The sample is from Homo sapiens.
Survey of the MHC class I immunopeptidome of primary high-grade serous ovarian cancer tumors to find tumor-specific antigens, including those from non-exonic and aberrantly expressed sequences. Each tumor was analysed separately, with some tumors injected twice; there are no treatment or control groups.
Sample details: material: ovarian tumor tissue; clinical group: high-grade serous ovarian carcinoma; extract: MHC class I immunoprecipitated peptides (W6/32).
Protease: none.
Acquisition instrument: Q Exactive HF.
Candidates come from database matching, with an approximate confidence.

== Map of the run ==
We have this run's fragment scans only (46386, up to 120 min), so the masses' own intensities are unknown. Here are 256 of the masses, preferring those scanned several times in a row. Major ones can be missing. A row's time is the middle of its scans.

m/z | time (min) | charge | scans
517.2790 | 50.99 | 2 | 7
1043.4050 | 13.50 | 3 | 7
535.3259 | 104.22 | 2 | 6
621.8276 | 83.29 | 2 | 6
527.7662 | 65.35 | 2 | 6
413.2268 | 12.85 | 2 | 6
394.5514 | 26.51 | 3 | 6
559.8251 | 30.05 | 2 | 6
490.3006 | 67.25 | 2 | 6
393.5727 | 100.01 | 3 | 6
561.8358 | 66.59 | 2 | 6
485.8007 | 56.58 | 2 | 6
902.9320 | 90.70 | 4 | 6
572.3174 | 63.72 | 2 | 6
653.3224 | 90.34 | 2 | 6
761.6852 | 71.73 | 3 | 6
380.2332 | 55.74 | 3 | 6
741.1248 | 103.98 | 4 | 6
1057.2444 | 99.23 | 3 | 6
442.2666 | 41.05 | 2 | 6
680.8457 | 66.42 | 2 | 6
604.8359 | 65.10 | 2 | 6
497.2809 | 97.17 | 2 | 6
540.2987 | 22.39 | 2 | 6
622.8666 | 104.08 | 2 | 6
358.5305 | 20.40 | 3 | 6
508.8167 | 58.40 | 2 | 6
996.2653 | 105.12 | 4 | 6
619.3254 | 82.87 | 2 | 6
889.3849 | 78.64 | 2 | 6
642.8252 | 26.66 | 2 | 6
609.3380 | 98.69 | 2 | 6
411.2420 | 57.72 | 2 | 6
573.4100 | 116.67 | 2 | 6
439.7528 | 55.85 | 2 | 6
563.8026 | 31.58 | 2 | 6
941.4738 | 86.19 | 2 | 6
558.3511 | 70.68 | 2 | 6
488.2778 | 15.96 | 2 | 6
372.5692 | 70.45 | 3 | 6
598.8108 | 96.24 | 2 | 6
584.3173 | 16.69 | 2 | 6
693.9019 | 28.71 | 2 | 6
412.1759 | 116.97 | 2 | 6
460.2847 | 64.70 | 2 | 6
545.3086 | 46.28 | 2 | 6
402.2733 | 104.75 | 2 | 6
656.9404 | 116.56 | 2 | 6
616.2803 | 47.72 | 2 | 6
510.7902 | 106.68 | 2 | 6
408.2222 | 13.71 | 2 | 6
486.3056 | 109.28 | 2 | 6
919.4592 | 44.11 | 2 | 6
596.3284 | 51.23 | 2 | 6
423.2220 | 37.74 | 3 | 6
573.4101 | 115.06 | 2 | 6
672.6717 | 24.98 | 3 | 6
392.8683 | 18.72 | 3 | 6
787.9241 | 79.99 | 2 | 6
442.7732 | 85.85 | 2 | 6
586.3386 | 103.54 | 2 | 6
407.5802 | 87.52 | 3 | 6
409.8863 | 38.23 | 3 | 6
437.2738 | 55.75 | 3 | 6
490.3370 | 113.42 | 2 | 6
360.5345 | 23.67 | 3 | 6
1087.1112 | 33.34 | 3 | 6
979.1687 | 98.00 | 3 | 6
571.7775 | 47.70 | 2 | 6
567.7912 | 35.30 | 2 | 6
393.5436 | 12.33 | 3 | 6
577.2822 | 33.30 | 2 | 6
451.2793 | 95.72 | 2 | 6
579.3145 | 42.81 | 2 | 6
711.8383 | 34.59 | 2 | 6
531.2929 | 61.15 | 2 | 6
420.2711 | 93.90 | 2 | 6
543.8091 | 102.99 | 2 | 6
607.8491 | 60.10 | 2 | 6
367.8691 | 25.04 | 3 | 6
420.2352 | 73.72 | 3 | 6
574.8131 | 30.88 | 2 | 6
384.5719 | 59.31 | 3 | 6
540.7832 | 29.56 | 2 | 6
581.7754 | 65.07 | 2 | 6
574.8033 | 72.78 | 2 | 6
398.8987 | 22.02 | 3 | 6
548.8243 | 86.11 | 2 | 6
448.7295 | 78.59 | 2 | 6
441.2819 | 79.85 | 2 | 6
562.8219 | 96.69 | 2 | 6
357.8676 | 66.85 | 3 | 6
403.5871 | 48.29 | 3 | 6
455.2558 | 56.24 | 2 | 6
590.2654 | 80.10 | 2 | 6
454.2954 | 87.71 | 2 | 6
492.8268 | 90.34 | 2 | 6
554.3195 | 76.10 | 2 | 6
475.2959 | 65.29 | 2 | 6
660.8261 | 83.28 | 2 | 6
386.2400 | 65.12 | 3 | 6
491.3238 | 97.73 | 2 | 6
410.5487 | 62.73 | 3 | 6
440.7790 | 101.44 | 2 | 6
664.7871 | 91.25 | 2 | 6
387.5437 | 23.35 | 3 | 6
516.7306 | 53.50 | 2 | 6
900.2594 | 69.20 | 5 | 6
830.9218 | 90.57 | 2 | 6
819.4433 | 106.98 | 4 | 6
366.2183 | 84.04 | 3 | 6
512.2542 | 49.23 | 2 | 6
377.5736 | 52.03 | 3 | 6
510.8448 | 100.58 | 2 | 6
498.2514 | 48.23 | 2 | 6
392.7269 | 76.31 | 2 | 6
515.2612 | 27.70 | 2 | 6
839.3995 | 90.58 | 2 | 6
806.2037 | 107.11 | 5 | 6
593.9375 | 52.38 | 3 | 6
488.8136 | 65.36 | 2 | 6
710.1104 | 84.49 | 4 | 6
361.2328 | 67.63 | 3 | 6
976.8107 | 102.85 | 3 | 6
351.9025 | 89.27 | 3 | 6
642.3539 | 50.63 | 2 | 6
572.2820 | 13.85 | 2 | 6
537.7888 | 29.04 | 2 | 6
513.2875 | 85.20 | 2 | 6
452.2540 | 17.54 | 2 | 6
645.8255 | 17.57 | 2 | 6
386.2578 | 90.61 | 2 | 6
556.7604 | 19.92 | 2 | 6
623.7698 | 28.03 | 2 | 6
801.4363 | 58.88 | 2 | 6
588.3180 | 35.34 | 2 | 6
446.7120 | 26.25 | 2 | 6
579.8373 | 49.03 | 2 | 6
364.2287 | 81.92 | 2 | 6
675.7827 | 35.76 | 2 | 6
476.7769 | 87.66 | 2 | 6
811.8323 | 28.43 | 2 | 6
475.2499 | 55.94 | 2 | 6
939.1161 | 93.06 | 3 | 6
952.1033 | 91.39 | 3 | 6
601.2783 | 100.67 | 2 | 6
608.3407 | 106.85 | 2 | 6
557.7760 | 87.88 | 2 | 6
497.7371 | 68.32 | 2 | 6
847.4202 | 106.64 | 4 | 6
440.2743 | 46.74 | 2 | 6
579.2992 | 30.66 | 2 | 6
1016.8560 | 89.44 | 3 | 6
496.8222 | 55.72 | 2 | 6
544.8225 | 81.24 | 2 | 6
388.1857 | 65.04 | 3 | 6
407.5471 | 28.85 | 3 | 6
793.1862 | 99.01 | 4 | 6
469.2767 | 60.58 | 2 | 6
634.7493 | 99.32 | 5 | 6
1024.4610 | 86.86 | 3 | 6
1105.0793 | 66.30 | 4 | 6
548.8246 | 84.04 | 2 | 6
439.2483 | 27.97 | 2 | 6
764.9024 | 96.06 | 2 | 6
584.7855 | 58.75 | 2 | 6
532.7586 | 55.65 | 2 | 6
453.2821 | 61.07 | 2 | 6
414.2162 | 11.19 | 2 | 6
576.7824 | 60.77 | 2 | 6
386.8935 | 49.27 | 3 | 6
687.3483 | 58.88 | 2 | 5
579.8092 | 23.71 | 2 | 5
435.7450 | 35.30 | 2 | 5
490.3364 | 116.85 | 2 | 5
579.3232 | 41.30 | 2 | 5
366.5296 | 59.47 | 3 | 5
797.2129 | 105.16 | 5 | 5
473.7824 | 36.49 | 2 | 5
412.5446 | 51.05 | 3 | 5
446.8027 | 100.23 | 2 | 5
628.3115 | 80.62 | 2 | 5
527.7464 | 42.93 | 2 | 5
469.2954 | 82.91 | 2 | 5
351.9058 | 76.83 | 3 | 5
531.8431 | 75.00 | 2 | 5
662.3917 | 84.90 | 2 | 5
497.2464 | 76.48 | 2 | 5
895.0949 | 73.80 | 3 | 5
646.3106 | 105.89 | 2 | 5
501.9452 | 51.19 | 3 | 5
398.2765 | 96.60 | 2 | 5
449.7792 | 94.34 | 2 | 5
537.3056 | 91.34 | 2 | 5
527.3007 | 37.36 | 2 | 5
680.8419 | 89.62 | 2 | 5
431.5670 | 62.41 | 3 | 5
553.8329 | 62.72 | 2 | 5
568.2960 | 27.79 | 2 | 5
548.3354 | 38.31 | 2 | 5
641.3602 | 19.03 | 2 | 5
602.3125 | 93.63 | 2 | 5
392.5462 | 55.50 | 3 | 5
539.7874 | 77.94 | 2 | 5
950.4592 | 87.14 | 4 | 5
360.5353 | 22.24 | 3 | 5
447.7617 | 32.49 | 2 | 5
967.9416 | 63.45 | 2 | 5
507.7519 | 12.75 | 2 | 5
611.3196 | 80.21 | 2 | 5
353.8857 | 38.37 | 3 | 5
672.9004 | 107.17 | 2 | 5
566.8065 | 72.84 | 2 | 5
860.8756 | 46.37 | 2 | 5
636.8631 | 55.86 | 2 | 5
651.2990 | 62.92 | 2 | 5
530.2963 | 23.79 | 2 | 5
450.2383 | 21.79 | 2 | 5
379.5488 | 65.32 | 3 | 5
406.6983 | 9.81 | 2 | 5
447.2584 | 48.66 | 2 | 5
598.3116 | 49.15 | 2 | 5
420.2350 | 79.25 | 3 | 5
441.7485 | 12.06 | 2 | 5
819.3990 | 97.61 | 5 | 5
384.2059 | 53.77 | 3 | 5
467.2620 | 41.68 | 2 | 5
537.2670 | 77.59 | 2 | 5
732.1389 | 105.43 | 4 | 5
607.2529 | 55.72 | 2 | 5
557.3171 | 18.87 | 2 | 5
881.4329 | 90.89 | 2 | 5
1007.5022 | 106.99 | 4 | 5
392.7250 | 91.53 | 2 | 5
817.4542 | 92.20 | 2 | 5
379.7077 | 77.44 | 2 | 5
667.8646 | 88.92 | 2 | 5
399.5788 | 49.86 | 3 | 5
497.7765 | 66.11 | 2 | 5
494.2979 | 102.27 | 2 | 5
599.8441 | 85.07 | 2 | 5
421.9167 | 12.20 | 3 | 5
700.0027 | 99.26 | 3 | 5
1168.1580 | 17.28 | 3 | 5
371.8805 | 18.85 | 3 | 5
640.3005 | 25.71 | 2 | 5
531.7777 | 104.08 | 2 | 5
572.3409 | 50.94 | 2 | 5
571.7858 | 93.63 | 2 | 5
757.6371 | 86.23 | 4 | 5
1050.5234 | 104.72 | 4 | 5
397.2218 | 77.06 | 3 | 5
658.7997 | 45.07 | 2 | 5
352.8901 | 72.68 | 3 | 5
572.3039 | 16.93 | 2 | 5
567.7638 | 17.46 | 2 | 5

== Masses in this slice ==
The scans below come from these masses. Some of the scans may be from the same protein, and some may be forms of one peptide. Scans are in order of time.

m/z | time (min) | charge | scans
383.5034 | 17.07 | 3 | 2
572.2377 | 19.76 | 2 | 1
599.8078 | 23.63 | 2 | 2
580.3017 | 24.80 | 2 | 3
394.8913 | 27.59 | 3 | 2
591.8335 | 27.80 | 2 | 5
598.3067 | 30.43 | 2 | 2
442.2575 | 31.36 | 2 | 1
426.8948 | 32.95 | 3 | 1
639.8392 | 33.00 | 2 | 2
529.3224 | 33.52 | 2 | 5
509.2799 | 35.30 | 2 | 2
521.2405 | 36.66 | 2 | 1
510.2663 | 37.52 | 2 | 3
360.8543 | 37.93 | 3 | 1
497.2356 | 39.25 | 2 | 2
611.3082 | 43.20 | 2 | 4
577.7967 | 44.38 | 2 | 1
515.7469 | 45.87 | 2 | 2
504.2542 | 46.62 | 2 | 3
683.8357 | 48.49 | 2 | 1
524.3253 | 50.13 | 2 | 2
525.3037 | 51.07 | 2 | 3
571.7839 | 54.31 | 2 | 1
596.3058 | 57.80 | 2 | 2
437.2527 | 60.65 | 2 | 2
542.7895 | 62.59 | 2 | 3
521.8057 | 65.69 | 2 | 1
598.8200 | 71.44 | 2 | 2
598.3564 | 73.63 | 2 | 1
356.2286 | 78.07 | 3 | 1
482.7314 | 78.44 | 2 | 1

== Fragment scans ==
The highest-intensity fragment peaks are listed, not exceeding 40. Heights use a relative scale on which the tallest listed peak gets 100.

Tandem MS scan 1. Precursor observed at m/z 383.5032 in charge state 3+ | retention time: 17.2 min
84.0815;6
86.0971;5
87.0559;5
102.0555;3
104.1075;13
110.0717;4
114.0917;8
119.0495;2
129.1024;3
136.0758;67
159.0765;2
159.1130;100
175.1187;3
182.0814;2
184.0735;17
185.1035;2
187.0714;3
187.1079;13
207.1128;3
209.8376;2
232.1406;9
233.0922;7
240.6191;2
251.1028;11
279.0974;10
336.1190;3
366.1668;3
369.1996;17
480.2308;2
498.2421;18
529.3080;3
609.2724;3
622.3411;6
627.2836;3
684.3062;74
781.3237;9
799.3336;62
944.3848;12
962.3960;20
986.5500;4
Fragment ions:
175.1187,y1
232.1406,y2
369.1996,y3
185.1035,y3 2+
498.2421,y4
627.2836,y5
684.3062,y6
799.3336,y7
962.3960,y8
187.1079,b2
480.2308,y4-H2O
240.6191,y4-H2O 2+
609.2724,y5-H2O
781.3237,y7-H2O
944.3848,y8-H2O
159.1130,a2
159.0765,GE-CO internal
187.0714,GE internal
251.1028,YD-CO internal
279.0974,YD internal
336.1190,YDG internal
102.0555,imm. E
110.0717,imm. H
136.0758,imm. Y
Proposed sequence: SVYDGEEHGR
Probability correct: 0.99
From: Exocyst complex component 6B (EXOC6B, Q9Y2D4)

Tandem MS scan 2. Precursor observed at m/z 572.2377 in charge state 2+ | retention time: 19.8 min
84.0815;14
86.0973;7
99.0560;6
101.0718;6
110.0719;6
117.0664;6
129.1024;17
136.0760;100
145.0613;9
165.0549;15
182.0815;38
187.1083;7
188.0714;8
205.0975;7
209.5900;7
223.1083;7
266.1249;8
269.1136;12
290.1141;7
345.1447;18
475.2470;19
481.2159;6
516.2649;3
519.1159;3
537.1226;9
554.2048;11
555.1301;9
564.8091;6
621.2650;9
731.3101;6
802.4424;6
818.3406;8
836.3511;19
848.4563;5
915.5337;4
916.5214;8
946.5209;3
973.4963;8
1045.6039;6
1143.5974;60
Fragment ions:
182.0815,y1
269.1136,y2
621.2650,y5
836.3511,y7
145.0613,b2
731.3101,y6-H2O
818.3406,y7-H2O
290.1141,b3-H2O
117.0664,a2
266.1249,QH internal
481.2159,SQHQ internal
101.0718,imm. Q
110.0719,imm. H
136.0760,imm. Y
Proposed sequence: GSYSQHQSSY
Probability correct: 0.99
From: Heterogeneous nuclear ribonucleoprotein A0 (HNRNPA0, Q13151)

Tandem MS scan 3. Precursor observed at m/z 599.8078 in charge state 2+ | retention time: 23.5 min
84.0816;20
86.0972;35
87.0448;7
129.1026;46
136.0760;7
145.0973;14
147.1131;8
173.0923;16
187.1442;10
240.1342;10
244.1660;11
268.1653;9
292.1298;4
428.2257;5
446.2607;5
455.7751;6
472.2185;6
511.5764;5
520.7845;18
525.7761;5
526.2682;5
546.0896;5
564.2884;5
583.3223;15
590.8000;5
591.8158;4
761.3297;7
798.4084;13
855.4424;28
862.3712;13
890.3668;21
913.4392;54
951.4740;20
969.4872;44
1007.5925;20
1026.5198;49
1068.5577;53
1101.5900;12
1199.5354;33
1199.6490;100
Fragment ions:
147.1131,y1
446.2607,y4
583.3223,y5
798.4084,y7
913.4392,y8
1026.5198,y9
564.2884,y10 2+
173.0923,b2
129.1026,y1-H2O
268.1653,b3-H2O
145.0973,a2
590.8000,prec-H2O 2+
84.0816,imm. K-NH3
86.0972,imm. L/I
Proposed sequence: ATIDSQHGIEK
Probability correct: 0.99
From: von Willebrand factor A domain-containing protein 5A (VWA5A, O00534)

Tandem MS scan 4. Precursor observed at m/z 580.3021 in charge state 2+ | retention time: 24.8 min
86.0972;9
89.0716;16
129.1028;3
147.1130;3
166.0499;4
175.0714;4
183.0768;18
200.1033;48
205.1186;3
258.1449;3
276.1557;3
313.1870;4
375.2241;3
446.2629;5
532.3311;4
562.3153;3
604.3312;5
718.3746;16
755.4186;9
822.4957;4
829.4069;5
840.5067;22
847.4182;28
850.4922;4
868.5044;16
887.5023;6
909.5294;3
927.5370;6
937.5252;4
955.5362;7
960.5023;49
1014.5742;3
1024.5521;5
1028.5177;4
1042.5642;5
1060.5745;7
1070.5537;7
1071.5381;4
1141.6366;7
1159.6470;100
Fragment ions:
147.1130,y1
276.1557,y2
375.2241,y3
446.2629,y4
604.3312,y6
718.3746,y7
847.4182,y8
960.5023,y9
200.1033,b2
313.1870,b3
129.1028,y1-H2O
258.1449,y2-H2O
829.4069,y8-H2O
1070.5537,y10-H2O
1071.5381,y10-NH3
183.0768,b2-NH3
86.0972,imm. L/I
Proposed sequence: AQIENSAAVEK
Probability correct: 0.99
From: Guanylate-binding protein 2 (GBP2, P32456)

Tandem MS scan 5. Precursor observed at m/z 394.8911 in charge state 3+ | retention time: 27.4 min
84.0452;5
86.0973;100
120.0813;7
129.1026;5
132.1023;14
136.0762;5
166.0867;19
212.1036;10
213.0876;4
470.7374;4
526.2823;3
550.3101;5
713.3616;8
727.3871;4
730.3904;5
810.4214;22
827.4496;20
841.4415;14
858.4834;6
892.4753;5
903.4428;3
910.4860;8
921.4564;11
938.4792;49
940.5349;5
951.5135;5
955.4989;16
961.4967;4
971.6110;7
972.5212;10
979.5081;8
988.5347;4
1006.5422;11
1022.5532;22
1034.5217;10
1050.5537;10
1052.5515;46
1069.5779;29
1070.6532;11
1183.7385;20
Fragment ions:
132.1023,y1
730.3904,y6
858.4834,y7
972.5212,y8
1069.5779,y9
526.2823,b9 2+
713.3616,y6-NH3
841.4415,y7-NH3
955.4989,y8-NH3
1052.5515,y9-NH3
1034.5217,b9-NH3
212.1036,PN internal
84.0452,imm. E-H2O
86.0973,imm. L/I
Proposed sequence: IPNKNRAEQL
Probability correct: 0.99
From: Tight junction protein 1 (TJP1, Q07157)

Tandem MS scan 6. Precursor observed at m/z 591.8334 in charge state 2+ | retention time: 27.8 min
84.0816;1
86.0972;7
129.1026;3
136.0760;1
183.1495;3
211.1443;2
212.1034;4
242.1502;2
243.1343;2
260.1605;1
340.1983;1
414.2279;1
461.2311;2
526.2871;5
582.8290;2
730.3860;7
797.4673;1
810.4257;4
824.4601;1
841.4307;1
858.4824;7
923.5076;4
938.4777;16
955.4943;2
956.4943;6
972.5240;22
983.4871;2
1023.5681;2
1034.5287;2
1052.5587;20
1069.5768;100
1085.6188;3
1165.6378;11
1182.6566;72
The same neutral mass as scan 5, at another charge and at about the same time. Shared peaks include that scan's b9 2+, y6, y7, y8 and y9.
Fragment ions:
260.1605,y2
730.3860,y6
858.4824,y7
972.5240,y8
1069.5768,y9
211.1443,b2
923.5076,b8
526.2871,b9 2+
242.1502,y2-H2O
243.1343,y2-NH3
955.4943,y8-NH3
1052.5587,y9-NH3
183.1495,a2
582.8290,prec-H2O 2+
1182.6566,prec
212.1034,PN internal
340.1983,PNK internal
84.0816,imm. K-NH3
86.0972,imm. L/I
Proposed sequence: IPNKNRAEQL
Probability correct: 0.99
From: Tight junction protein 1 (TJP1, Q07157)

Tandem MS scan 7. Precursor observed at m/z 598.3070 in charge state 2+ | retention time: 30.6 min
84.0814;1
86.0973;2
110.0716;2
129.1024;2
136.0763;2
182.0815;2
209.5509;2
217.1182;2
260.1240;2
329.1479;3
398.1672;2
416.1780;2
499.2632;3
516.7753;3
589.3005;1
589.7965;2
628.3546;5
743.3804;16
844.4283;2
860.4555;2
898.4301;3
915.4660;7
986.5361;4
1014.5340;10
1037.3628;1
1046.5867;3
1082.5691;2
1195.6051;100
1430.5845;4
Fragment ions:
182.0815,y1
628.3546,b5
743.3804,b6
844.4283,b7
915.4660,b8
1014.5340,b9
986.5361,a9
589.3005,prec-H2O 2+
589.7965,prec-NH3 2+
1195.6051,prec
86.0973,imm. L/I
136.0763,imm. Y
Proposed sequence: RLRSDDTAVY
Probability correct: 0.99
From: Immunoglobulin heavy variable 1-2 (IGHV1-2, P23083)

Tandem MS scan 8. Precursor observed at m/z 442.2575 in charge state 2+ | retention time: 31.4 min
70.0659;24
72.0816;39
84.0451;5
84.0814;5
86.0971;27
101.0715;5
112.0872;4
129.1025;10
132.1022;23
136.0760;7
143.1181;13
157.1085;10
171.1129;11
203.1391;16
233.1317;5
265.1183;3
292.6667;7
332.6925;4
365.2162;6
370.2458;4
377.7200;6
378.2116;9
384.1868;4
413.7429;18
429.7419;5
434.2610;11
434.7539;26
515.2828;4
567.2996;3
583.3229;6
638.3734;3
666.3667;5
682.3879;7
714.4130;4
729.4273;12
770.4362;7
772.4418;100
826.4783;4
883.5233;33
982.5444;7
Fragment ions: nothing assigned
Proposed sequence: no peptide assigned

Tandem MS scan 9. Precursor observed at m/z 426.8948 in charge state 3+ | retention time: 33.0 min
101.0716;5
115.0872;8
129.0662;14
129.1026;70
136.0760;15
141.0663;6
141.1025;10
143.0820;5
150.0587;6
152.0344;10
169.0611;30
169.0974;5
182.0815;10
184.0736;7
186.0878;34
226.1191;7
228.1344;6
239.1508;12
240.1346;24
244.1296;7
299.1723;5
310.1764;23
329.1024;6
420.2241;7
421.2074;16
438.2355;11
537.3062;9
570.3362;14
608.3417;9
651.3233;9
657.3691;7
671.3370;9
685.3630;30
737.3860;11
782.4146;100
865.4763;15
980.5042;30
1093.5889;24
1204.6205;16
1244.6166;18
Fragment ions:
182.0815,y1
310.1764,y2
438.2355,y3
537.3062,y4
608.3417,y5
737.3860,y6
865.4763,y7
980.5042,y8
1093.5889,y9
186.0878,b2
299.1723,b3
671.3370,b6
420.2241,y3-H2O
421.2074,y3-NH3
1204.6205,y10-NH3
169.0611,b2-NH3
228.1344,VQ internal
244.1296,DK internal
101.0716,imm. Q
136.0760,imm. Y
Proposed sequence: GQIDKEAVQKY
Probability correct: 0.99
From: ATP-dependent 6-phosphofructokinase, platelet type (PFKP, Q01813)
Probably mixed in: APDNRPAL (2+, m/z 427.23): b2 169.0974, y5 570.3362, b6 651.3233, y6 685.3630, y7 782.4146

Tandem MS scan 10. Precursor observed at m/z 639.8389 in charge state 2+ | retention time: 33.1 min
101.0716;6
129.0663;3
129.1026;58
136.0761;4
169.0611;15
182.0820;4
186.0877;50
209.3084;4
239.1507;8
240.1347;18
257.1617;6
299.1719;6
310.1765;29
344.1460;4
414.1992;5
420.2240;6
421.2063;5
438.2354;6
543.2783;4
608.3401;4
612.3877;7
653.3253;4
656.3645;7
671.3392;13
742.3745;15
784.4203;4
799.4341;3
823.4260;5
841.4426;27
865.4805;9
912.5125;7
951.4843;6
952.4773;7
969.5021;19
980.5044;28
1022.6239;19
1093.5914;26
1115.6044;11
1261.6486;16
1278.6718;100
Same neutral mass as scan 9, at another charge and at about the same time. The peaks in common include that scan's b6, y1, y2, y3, y5, y7, y8 and y9.
Fragment ions:
182.0820,y1
310.1765,y2
438.2354,y3
608.3401,y5
865.4805,y7
980.5044,y8
1093.5914,y9
186.0877,b2
299.1719,b3
414.1992,b4
671.3392,b6
742.3745,b7
841.4426,b8
969.5021,b9
420.2240,y3-H2O
421.2063,y3-NH3
169.0611,b2-NH3
653.3253,b6-H2O
823.4260,b8-H2O
951.4843,b9-H2O
952.4773,b9-NH3
1278.6718,prec
257.1617,QK internal
101.0716,imm. Q
136.0761,imm. Y
Proposed sequence: GQIDKEAVQKY
Probability correct: 0.99
From: ATP-dependent 6-phosphofructokinase, platelet type (PFKP, Q01813)

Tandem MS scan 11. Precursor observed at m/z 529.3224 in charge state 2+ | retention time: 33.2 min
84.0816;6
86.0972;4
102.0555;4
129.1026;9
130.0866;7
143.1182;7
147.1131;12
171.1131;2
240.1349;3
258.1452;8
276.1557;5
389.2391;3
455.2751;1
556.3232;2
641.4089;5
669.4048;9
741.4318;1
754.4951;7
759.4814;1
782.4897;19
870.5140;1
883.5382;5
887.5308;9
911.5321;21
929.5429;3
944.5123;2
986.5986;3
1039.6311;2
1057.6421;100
Fragment ions:
147.1131,y1
276.1557,y2
389.2391,y3
887.5308,y7
986.5986,y8
171.1131,b2
455.2751,b4
556.3232,b5
669.4048,b6
782.4897,b7
911.5321,b8
129.1026,y1-H2O
130.0866,y1-NH3
258.1452,y2-H2O
870.5140,y7-NH3
143.1182,a2
641.4089,a6
754.4951,a7
883.5382,a8
1057.6421,prec
84.0816,imm. K-NH3
86.0972,imm. L/I
102.0555,imm. E
Proposed sequence: AVQRTLLEK
Probability correct: 0.99
From: CD99 antigen (CD99, P14209)

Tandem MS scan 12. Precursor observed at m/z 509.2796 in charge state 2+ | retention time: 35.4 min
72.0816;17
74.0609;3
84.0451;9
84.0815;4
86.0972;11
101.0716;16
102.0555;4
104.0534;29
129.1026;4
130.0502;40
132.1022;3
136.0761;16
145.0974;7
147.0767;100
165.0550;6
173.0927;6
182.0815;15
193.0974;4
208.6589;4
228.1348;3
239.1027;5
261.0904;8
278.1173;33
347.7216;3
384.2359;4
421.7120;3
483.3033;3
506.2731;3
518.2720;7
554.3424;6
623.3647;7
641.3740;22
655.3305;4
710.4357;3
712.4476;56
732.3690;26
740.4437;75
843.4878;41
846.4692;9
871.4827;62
Fragment ions:
147.0767,y1
278.1173,y2
228.1348,b2
384.2359,b3
483.3033,b4
554.3424,b5
641.3740,b6
740.4437,b7
871.4827,b8
130.0502,y1-NH3
261.0904,y2-NH3
623.3647,b6-H2O
712.4476,a7
843.4878,a8
72.0816,imm. V
84.0451,imm. Q-NH3
101.0716,imm. Q
104.0534,imm. M
Proposed sequence: VQRVASVMQ
Probability correct: 0.99
From: Proteasome subunit alpha type-2 (PSMA2, P25787)

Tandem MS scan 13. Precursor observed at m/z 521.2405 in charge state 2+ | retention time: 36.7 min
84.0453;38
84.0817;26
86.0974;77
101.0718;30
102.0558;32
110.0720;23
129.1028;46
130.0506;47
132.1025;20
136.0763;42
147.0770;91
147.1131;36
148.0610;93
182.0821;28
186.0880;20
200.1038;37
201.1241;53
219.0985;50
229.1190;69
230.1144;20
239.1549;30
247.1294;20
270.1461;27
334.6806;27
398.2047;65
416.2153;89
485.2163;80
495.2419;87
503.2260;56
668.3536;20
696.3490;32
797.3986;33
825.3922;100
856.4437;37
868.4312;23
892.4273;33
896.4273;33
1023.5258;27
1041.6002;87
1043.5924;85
Fragment ions: nothing assigned
Proposed sequence: no peptide assigned

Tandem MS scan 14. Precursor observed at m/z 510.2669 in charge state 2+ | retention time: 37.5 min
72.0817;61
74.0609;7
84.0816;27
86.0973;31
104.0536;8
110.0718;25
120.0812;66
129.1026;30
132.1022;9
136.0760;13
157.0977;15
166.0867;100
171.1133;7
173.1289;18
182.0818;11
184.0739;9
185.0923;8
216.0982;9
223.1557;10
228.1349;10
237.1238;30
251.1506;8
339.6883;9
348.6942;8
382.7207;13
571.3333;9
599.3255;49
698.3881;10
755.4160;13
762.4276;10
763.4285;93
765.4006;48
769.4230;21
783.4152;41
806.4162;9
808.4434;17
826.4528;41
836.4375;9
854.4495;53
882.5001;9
Fragment ions:
166.0867,y1
237.1238,y2
228.1349,b2
599.3255,b6
348.6942,b7 2+
783.4152,b8
854.4495,b9
339.6883,b7-H2O 2+
765.4006,b8-H2O
836.4375,b9-H2O
571.3333,a6
755.4160,a8
826.4528,a9
157.0977,PS-CO internal
185.0923,PS internal
216.0982,GGT internal
72.0817,imm. V
74.0609,imm. T
120.0812,imm. F
Proposed sequence: VQRGGTPSAF
Probability correct: 0.99
From: ATP-dependent 6-phosphofructokinase, platelet type (PFKP, Q01813) (or a close relative)

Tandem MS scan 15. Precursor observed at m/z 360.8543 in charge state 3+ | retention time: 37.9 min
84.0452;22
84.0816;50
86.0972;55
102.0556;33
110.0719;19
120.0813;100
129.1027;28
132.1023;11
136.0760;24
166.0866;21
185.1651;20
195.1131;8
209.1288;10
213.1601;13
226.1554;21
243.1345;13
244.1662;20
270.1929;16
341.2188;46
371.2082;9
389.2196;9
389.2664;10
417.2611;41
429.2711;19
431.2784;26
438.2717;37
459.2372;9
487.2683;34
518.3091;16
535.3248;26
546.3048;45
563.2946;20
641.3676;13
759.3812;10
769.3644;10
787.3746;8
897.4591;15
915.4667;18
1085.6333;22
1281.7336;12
Fragment ions:
166.0866,y1
563.2946,y5
226.1554,b2
389.2196,b3
195.1131,b3 2+
915.4667,b8
209.1288,b2-NH3
371.2082,b3-H2O
897.4591,b8-H2O
84.0452,imm. E-H2O
84.0816,imm. K-NH3
102.0556,imm. E
120.0813,imm. F
136.0760,imm. Y
Proposed sequence: KPYEGRPSF
Probability correct: 0.99
From: Transcription factor RFX3 (RFX3, P48380)
Probably mixed in: RIFEPPPPK (3+, m/z 360.88): y2 244.1662, b2 270.1929, y3 341.2188, b3 417.2611, y4 438.2717, y5 535.3248, b4 546.3048

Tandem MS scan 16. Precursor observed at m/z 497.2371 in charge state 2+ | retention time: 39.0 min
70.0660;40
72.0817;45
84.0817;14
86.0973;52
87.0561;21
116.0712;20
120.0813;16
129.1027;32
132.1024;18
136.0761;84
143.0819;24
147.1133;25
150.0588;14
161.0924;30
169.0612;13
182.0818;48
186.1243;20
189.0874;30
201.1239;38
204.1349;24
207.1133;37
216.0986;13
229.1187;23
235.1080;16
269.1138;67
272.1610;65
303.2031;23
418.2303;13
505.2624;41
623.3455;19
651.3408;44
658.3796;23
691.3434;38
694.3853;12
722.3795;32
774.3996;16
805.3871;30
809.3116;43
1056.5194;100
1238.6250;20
Fragment ions:
147.1133,y1
204.1349,y2
303.2031,y3
418.2303,y4
505.2624,y5
691.3434,y6
805.3871,y7
189.0874,b2
129.1027,y1-H2O
186.1243,y2-H2O
161.0924,a2
72.0817,imm. V
84.0817,imm. K-NH3
87.0561,imm. N
Proposed sequence: STNWSDVGK
Probability correct: 0.99
From: Protein SGT1 homolog (SUGT1, Q9Y2Z0)

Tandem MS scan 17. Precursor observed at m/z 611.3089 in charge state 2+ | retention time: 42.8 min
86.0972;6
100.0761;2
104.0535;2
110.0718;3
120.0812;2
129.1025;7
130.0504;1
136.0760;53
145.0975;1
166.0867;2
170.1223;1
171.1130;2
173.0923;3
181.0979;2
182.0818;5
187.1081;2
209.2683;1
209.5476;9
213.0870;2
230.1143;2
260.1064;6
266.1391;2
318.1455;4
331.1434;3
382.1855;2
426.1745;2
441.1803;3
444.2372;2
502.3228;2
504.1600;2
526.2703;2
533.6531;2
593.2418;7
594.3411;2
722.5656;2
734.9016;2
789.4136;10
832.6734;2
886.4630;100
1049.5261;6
Fragment ions: nothing assigned
Proposed sequence: no reliable match

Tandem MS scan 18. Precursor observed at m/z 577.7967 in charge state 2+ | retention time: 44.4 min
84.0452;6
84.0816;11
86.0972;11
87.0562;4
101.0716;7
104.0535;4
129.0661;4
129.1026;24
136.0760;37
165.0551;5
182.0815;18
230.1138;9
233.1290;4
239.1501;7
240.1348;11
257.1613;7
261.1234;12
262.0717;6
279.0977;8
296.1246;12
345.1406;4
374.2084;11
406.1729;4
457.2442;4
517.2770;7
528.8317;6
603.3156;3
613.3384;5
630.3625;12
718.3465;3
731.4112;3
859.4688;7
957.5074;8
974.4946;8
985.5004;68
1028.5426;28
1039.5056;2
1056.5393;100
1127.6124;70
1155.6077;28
Fragment ions:
182.0815,y1
296.1246,y2
257.1613,b2
517.2770,b4
630.3625,b5
731.4112,b6
859.4688,b7
279.0977,y2-NH3
406.1729,y3-H2O
239.1501,b2-H2O
240.1348,b2-NH3
613.3384,b5-NH3
374.2084,PYI internal
457.2442,ITQN internal
603.3156,PYITQ internal
84.0452,imm. Q-NH3
84.0816,imm. K-NH3
86.0972,imm. L/I
87.0562,imm. N
101.0716,imm. Q
136.0760,imm. Y
Proposed sequence: KQPYITQNY
Probability correct: 0.99
From: Complement decay-accelerating factor (CD55, P08174)

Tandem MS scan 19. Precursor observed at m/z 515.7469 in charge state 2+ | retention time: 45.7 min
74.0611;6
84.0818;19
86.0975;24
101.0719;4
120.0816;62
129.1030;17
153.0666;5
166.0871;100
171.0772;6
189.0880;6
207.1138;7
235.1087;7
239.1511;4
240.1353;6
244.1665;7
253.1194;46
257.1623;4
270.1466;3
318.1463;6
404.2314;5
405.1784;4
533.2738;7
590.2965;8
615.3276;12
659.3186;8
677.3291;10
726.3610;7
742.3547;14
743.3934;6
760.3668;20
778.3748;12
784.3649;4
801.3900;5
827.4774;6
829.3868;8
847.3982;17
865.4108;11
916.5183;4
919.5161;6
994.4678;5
Fragment ions:
166.0871,y1
253.1194,y2
257.1623,b2
404.2314,b3
533.2738,b4
590.2965,b5
677.3291,b6
778.3748,b7
865.4108,b8
235.1087,y2-H2O
239.1511,b2-H2O
240.1353,b2-NH3
659.3186,b6-H2O
760.3668,b7-H2O
847.3982,b8-H2O
171.0772,ST-H2O internal
189.0880,ST internal
405.1784,QFE internal
74.0611,imm. T
84.0818,imm. K-NH3
101.0719,imm. Q
120.0816,imm. F
Proposed sequence: KQFEGSTSF
Probability correct: 0.99
From: Syntaxin-binding protein 6 (STXBP6, Q8NFX7)

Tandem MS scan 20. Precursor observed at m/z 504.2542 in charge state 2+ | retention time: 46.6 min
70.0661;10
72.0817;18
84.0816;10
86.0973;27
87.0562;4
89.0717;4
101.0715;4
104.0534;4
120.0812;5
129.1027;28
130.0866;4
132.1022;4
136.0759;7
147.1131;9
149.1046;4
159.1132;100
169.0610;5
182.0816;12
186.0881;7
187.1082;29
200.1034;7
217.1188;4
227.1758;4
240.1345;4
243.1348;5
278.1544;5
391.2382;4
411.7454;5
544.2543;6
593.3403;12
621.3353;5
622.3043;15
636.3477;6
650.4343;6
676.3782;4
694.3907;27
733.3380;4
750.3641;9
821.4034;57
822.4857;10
Fragment ions:
147.1131,y1
278.1544,y2
391.2382,y3
622.3043,y5
750.3641,y6
821.4034,y7
187.1082,b2
129.1027,y1-H2O
130.0866,y1-NH3
733.3380,y6-NH3
240.1345,b3-H2O
159.1132,a2
200.1034,AQ internal
72.0817,imm. V
84.0816,imm. K-NH3
86.0973,imm. L/I
101.0715,imm. Q
104.0534,imm. M
Proposed sequence: SVAQCQLMK
Probability correct: 0.99
From: RAC-alpha serine/threonine-protein kinase (AKT1, P31749)

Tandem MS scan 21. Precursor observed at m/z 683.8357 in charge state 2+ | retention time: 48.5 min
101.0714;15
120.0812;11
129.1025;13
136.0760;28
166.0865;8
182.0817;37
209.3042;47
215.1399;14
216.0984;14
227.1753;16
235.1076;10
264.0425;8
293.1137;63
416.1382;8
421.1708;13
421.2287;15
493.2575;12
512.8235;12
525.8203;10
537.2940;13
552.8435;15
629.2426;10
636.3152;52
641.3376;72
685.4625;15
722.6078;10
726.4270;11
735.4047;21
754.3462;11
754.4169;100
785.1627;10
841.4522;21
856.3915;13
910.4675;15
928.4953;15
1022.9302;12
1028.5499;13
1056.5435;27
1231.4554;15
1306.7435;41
Fragment ions:
182.0817,y1
641.3376,b6
754.4169,b7
841.4522,b8
421.2287,b8 2+
928.4953,b9
1056.5435,b10
293.1137,y2-H2O
421.1708,y3-H2O
910.4675,b9-H2O
726.4270,a7
1028.5499,a10
216.0984,SQ internal
101.0714,imm. Q
136.0760,imm. Y
Proposed sequence: RQAEGVLSSQEY
Probability correct: 0.99
From: Spectrin beta chain, non-erythrocytic 2 (SPTBN2, O15020)

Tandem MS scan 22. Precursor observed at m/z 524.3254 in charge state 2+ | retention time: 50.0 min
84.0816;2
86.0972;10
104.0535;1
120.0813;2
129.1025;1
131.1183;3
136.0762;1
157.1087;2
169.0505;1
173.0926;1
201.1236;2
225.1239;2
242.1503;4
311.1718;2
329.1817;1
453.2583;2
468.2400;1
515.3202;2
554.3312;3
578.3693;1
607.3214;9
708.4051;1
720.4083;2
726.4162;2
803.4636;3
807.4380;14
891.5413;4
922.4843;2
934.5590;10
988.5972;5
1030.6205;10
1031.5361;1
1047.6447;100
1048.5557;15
Fragment ions:
891.5413,y8
453.2583,b4
803.4636,b7
578.3693,y5-NH3
515.3202,prec-H2O 2+
1047.6447,prec
86.0972,imm. L/I
Proposed sequence: RPAQPPRLL
Probability correct: 0.90
From: Glycosylated lysosomal membrane protein (GLMP, Q8WWB7)

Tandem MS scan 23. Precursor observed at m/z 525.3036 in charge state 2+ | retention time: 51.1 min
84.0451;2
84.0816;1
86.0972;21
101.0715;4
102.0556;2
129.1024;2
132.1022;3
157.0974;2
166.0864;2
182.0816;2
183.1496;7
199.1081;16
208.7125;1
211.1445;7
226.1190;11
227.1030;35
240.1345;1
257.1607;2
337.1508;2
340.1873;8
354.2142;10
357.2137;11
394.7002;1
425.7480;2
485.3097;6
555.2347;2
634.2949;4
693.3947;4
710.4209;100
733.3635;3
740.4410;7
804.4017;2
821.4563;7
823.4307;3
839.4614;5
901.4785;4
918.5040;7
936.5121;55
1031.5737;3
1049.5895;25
Fragment ions:
132.1022,y1
357.2137,y3
485.3097,y4
710.4209,y6
839.4614,y7
936.5121,y8
211.1445,b2
340.1873,b3
693.3947,b6
918.5040,b8
821.4563,y7-H2O
901.4785,b8-NH3
183.1496,a2
199.1081,PE-CO internal
226.1190,PQ internal
227.1030,PE internal
257.1607,QK internal
354.2142,PQK internal
84.0451,imm. E-H2O
84.0816,imm. K-NH3
86.0972,imm. L/I
101.0715,imm. Q
102.0556,imm. E
Proposed sequence: IPEPQKPQL
Probability correct: 0.99
From: Tight junction protein 1 (TJP1, Q07157)

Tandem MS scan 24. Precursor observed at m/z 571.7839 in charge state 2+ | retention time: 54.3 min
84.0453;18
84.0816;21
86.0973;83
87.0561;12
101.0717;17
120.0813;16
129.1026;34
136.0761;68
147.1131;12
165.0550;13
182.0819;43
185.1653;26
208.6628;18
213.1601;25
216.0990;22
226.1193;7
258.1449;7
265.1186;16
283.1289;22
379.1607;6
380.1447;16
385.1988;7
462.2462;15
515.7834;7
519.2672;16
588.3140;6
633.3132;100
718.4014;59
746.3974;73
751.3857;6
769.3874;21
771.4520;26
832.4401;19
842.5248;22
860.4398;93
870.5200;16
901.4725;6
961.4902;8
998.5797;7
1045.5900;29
Fragment ions:
182.0819,y1
283.1289,y2
462.2462,b4
519.2672,b5
633.3132,b6
746.3974,b7
860.4398,b8
961.4902,b9
265.1186,y2-H2O
379.1607,y3-H2O
380.1447,y3-NH3
718.4014,a7
832.4401,a8
216.0990,NT internal
86.0973,imm. L/I
87.0561,imm. N
120.0813,imm. F
136.0761,imm. Y
Proposed sequence: RSFAGNLNTY
Probability correct: 0.99
From: ATP-dependent 6-phosphofructokinase, platelet type (PFKP, Q01813)

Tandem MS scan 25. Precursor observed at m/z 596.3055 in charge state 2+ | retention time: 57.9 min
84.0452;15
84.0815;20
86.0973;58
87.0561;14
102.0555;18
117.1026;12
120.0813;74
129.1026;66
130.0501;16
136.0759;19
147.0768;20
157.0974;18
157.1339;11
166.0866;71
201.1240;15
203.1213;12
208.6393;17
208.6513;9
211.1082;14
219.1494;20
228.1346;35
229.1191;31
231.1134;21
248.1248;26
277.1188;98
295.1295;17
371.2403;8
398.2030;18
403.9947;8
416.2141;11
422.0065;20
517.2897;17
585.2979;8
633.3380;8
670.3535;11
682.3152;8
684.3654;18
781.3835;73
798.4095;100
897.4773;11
Fragment ions:
166.0866,y1
295.1295,y2
228.1346,b2
585.2979,b5
684.3654,b6
798.4095,b7
897.4773,b8
277.1188,y2-H2O
211.1082,b2-NH3
781.3835,b7-NH3
201.1240,VE-CO internal
229.1191,VE internal
84.0452,imm. E-H2O
84.0815,imm. K-NH3
87.0561,imm. N
102.0555,imm. E
120.0813,imm. F
Proposed sequence: VQKNDVNVEF
Probability correct: 0.99
From: Protein SGT1 homolog (SUGT1, Q9Y2Z0)

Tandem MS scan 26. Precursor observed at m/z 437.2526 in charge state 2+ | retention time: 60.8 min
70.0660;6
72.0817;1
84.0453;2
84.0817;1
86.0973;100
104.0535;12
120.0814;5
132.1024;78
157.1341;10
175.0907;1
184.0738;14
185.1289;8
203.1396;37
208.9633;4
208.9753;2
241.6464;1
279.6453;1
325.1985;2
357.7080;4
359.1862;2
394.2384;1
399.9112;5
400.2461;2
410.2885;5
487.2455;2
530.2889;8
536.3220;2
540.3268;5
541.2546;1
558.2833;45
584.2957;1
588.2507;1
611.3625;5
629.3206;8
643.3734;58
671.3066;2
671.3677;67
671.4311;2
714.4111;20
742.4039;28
Fragment ions:
132.1024,y1
203.1396,y2
359.1862,b3
487.2455,b5
558.2833,b6
279.6453,b6 2+
671.3677,b7
742.4039,b8
185.1289,y2-H2O
541.2546,b6-NH3
175.0907,a2
530.2889,a6
643.3734,a7
714.4111,a8
86.0973,imm. L/I
104.0535,imm. M
Proposed sequence: MARGAALAL
Probability correct: 0.99
From: CD99 antigen (CD99, P14209)

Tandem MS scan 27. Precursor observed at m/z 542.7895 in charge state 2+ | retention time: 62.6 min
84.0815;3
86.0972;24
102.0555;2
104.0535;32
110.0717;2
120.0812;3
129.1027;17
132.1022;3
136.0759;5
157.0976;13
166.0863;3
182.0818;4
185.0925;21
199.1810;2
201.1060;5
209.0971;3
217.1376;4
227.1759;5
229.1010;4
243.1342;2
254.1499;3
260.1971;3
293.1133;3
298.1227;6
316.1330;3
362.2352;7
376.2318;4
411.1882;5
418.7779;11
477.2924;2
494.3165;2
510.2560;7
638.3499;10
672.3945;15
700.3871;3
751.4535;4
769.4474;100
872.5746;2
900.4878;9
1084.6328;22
Fragment ions:
132.1022,y1
260.1971,y2
672.3945,y6
769.4474,y7
900.4878,y8
185.0925,b2
316.1330,b3
298.1227,b3-H2O
157.0976,a2
201.1060,PM-CO internal
229.1010,PM internal
411.1882,PPSE internal
510.2560,PPSEV internal
638.3499,PPSEVK internal
84.0815,imm. K-NH3
86.0972,imm. L/I
102.0555,imm. E
104.0535,imm. M
Proposed sequence: SPMPPSEVKL
Probability correct: 0.99
From: Sodium channel modifier 1 (SCNM1, Q9BWG6)

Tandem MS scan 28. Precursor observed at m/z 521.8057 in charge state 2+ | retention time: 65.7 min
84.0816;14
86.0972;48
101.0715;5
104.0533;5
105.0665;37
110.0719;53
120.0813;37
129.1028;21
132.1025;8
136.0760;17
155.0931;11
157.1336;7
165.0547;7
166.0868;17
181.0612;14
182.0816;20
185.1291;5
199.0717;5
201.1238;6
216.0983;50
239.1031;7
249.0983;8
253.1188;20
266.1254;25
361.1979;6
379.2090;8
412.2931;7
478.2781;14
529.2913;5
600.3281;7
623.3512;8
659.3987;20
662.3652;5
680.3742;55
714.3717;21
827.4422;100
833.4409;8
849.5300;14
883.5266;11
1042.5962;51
Fragment ions:
166.0868,y1
253.1188,y2
266.1254,b2
379.2090,b3
478.2781,b4
249.0983,b2-NH3
361.1979,b3-H2O
659.3987,b6-H2O
412.2931,IVKA internal
84.0816,imm. K-NH3
86.0972,imm. L/I
101.0715,imm. Q
110.0719,imm. H
120.0813,imm. F
Proposed sequence: HQIVKALSF
Probability correct: 0.99
From: N-terminal kinase-like protein (SCYL1, Q96KG9)

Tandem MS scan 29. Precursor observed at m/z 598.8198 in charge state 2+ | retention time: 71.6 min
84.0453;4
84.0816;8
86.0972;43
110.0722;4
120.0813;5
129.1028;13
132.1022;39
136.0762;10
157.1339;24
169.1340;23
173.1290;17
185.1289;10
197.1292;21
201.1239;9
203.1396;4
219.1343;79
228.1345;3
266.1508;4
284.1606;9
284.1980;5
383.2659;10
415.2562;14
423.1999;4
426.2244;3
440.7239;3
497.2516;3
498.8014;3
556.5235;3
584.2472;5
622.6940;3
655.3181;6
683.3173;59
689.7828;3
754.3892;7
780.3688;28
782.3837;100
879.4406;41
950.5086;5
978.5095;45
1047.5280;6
Fragment ions:
132.1022,y1
219.1343,y2
415.2562,y4
197.1292,b2
497.2516,b4
683.3173,b6
782.3837,b7
879.4406,b8
978.5095,b9
201.1239,y2-H2O
1047.5280,b10-H2O
169.1340,a2
655.3181,a6
754.3892,a7
950.5086,a9
266.1508,PVS-H2O internal
284.1606,PVS internal
423.1999,HGEV internal
584.2472,PYHGE internal
84.0453,imm. E-H2O
86.0972,imm. L/I
110.0722,imm. H
136.0762,imm. Y
Proposed sequence: VPYHGEVPVSL
Probability correct: 0.99
From: Spectrin beta chain, non-erythrocytic 2 (SPTBN2, O15020)

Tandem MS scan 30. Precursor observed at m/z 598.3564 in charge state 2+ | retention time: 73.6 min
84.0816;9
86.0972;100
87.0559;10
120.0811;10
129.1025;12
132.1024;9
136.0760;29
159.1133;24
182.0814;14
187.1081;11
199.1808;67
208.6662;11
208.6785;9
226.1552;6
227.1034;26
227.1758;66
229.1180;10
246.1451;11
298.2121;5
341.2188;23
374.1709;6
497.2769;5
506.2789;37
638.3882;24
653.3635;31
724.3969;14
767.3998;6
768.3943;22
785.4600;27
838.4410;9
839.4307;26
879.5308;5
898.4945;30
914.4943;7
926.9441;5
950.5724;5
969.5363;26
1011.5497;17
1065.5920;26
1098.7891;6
Fragment ions:
132.1024,y1
246.1451,y2
898.4945,y8
969.5363,y9
227.1758,b2
298.2121,b3
879.5308,b8
950.5724,b9
229.1180,y2-NH3
1065.5920,y10-NH3
199.1808,a2
226.1552,PK internal
653.3635,PKLNEA internal
84.0816,imm. K-NH3
86.0972,imm. L/I
87.0559,imm. N
Proposed sequence: LLAPKLNEANL
Probability correct: 0.99
From: N-terminal kinase-like protein (SCYL1, Q96KG9)
Probably mixed in: SVPEFPLSPPK (2+, m/z 599.33): b2 187.1081, y3 341.2188, y6 638.3882, y7 785.4600, y8 914.4943, y9 1011.5497

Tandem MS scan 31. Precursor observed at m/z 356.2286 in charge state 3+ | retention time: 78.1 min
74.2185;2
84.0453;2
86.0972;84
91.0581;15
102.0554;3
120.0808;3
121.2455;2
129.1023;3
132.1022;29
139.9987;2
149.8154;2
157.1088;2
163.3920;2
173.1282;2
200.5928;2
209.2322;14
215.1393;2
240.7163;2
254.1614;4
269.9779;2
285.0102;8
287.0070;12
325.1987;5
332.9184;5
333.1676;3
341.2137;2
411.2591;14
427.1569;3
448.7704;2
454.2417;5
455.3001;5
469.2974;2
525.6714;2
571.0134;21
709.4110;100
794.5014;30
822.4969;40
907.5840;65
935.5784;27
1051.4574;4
Fragment ions:
132.1022,y1
254.1614,b2
325.1987,b3
454.2417,b4
709.4110,b6
822.4969,b7
935.5784,b8
794.5014,a7
907.5840,a8
84.0453,imm. E-H2O
86.0972,imm. L/I
102.0554,imm. E
Proposed sequence: RPAEVRLLI
Probability correct: 0.99
From: Nuclear pore membrane glycoprotein 210 (NUP210, Q8TEM1)

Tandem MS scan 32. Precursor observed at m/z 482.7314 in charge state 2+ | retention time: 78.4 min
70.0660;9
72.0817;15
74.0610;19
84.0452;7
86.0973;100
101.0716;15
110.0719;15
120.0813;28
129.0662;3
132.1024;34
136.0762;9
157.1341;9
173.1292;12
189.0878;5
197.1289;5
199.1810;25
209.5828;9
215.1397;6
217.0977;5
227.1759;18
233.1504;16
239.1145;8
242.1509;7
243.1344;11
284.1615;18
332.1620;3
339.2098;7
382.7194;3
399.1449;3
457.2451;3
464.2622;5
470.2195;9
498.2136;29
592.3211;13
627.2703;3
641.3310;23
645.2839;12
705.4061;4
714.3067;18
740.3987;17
Fragment ions:
132.1024,y1
233.1504,y2
239.1145,b2
399.1449,b4
498.2136,b5
645.2839,b6
215.1397,y2-H2O
627.2703,b6-H2O
714.3067,b7-H2O
470.2195,a5
189.0878,ST internal
72.0817,imm. V
74.0610,imm. T
86.0973,imm. L/I
110.0719,imm. H
120.0813,imm. F
Proposed sequence: HTCGVFSTL
Probability correct: 0.99
From: Transmembrane protein 50B (TMEM50B, P56557)

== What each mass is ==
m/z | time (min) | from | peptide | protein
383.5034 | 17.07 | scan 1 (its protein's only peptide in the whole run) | SVYDGEEHGR | EXOC6B (rests on one peptide)
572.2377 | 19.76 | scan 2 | GSYSQHQSSY | HNRNPA0
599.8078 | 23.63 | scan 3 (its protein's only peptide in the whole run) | ATIDSQHGIEK | VWA5A (rests on one peptide)
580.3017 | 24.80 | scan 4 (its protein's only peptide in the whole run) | AQIENSAAVEK | GBP2 (rests on one peptide)
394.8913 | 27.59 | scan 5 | IPNKNRAEQL | TJP1
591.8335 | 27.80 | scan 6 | IPNKNRAEQL | TJP1
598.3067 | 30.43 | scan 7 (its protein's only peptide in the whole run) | RLRSDDTAVY | IGHV1-2 (rests on one peptide)
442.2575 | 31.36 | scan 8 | not assigned | -
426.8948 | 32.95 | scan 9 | GQIDKEAVQKY | PFKP
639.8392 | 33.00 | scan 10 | GQIDKEAVQKY | PFKP
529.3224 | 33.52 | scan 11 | AVQRTLLEK | CD99
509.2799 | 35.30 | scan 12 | VQRVASVMQ | PSMA2
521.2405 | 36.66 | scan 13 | not assigned | -
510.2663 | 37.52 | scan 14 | VQRGGTPSAF | PFKP (or a close relative)
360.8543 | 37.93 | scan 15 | KPYEGRPSF | RFX3
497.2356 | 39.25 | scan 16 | STNWSDVGK | SUGT1
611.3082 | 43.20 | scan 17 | not assigned | -
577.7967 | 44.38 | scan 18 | KQPYITQNY | CD55
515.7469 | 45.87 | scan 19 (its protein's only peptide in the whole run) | KQFEGSTSF | STXBP6 (rests on one peptide)
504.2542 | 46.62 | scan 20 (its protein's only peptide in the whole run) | SVAQCQLMK | AKT1 (rests on one peptide)
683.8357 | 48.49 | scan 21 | RQAEGVLSSQEY | SPTBN2
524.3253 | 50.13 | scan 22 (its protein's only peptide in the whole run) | RPAQPPRLL | GLMP (rests on one peptide)
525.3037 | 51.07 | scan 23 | IPEPQKPQL | TJP1
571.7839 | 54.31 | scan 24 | RSFAGNLNTY | PFKP
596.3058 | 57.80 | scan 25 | VQKNDVNVEF | SUGT1
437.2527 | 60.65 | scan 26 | MARGAALAL | CD99
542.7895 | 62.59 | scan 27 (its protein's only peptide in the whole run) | SPMPPSEVKL | SCNM1 (rests on one peptide)
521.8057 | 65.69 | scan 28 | HQIVKALSF | SCYL1
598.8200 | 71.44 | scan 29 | VPYHGEVPVSL | SPTBN2
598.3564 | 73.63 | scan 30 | LLAPKLNEANL | SCYL1
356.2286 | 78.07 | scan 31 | RPAEVRLLI | NUP210
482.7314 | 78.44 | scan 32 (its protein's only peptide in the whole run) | HTCGVFSTL | TMEM50B (rests on one peptide)

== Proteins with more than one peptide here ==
- Scans 5, 6 and 23: 2 peptides of Tight junction protein 1 (TJP1, Q07157). These scans cover residues 574-583 and 1326-1334 of its 1748 residues.
- Scans 9, 10, 14 and 24: 3 peptides of ATP-dependent 6-phosphofructokinase, platelet type (PFKP, Q01813). These scans cover residues 152-162, 308-317 and 385-394 of its 784 residues. 1 of the peptides could also come from a close relative.
- Scans 11 and 26: 2 peptides of CD99 antigen (CD99, P14209). These scans cover residues 1-9 and 177-185 of its 185 residues.
- Scans 16 and 25: 2 peptides of Protein SGT1 homolog (SUGT1, Q9Y2Z0). These scans cover residues 192-201 and 341-349 of its 365 residues.
- Scans 21 and 29: 2 peptides of Spectrin beta chain, non-erythrocytic 2 (SPTBN2, O15020). These scans cover residues 1182-1193 and 2268-2278 of its 2390 residues.
- Scans 28 and 30: 2 peptides of N-terminal kinase-like protein (SCYL1, Q96KG9). These scans cover residues 122-130 and 414-424 of its 808 residues.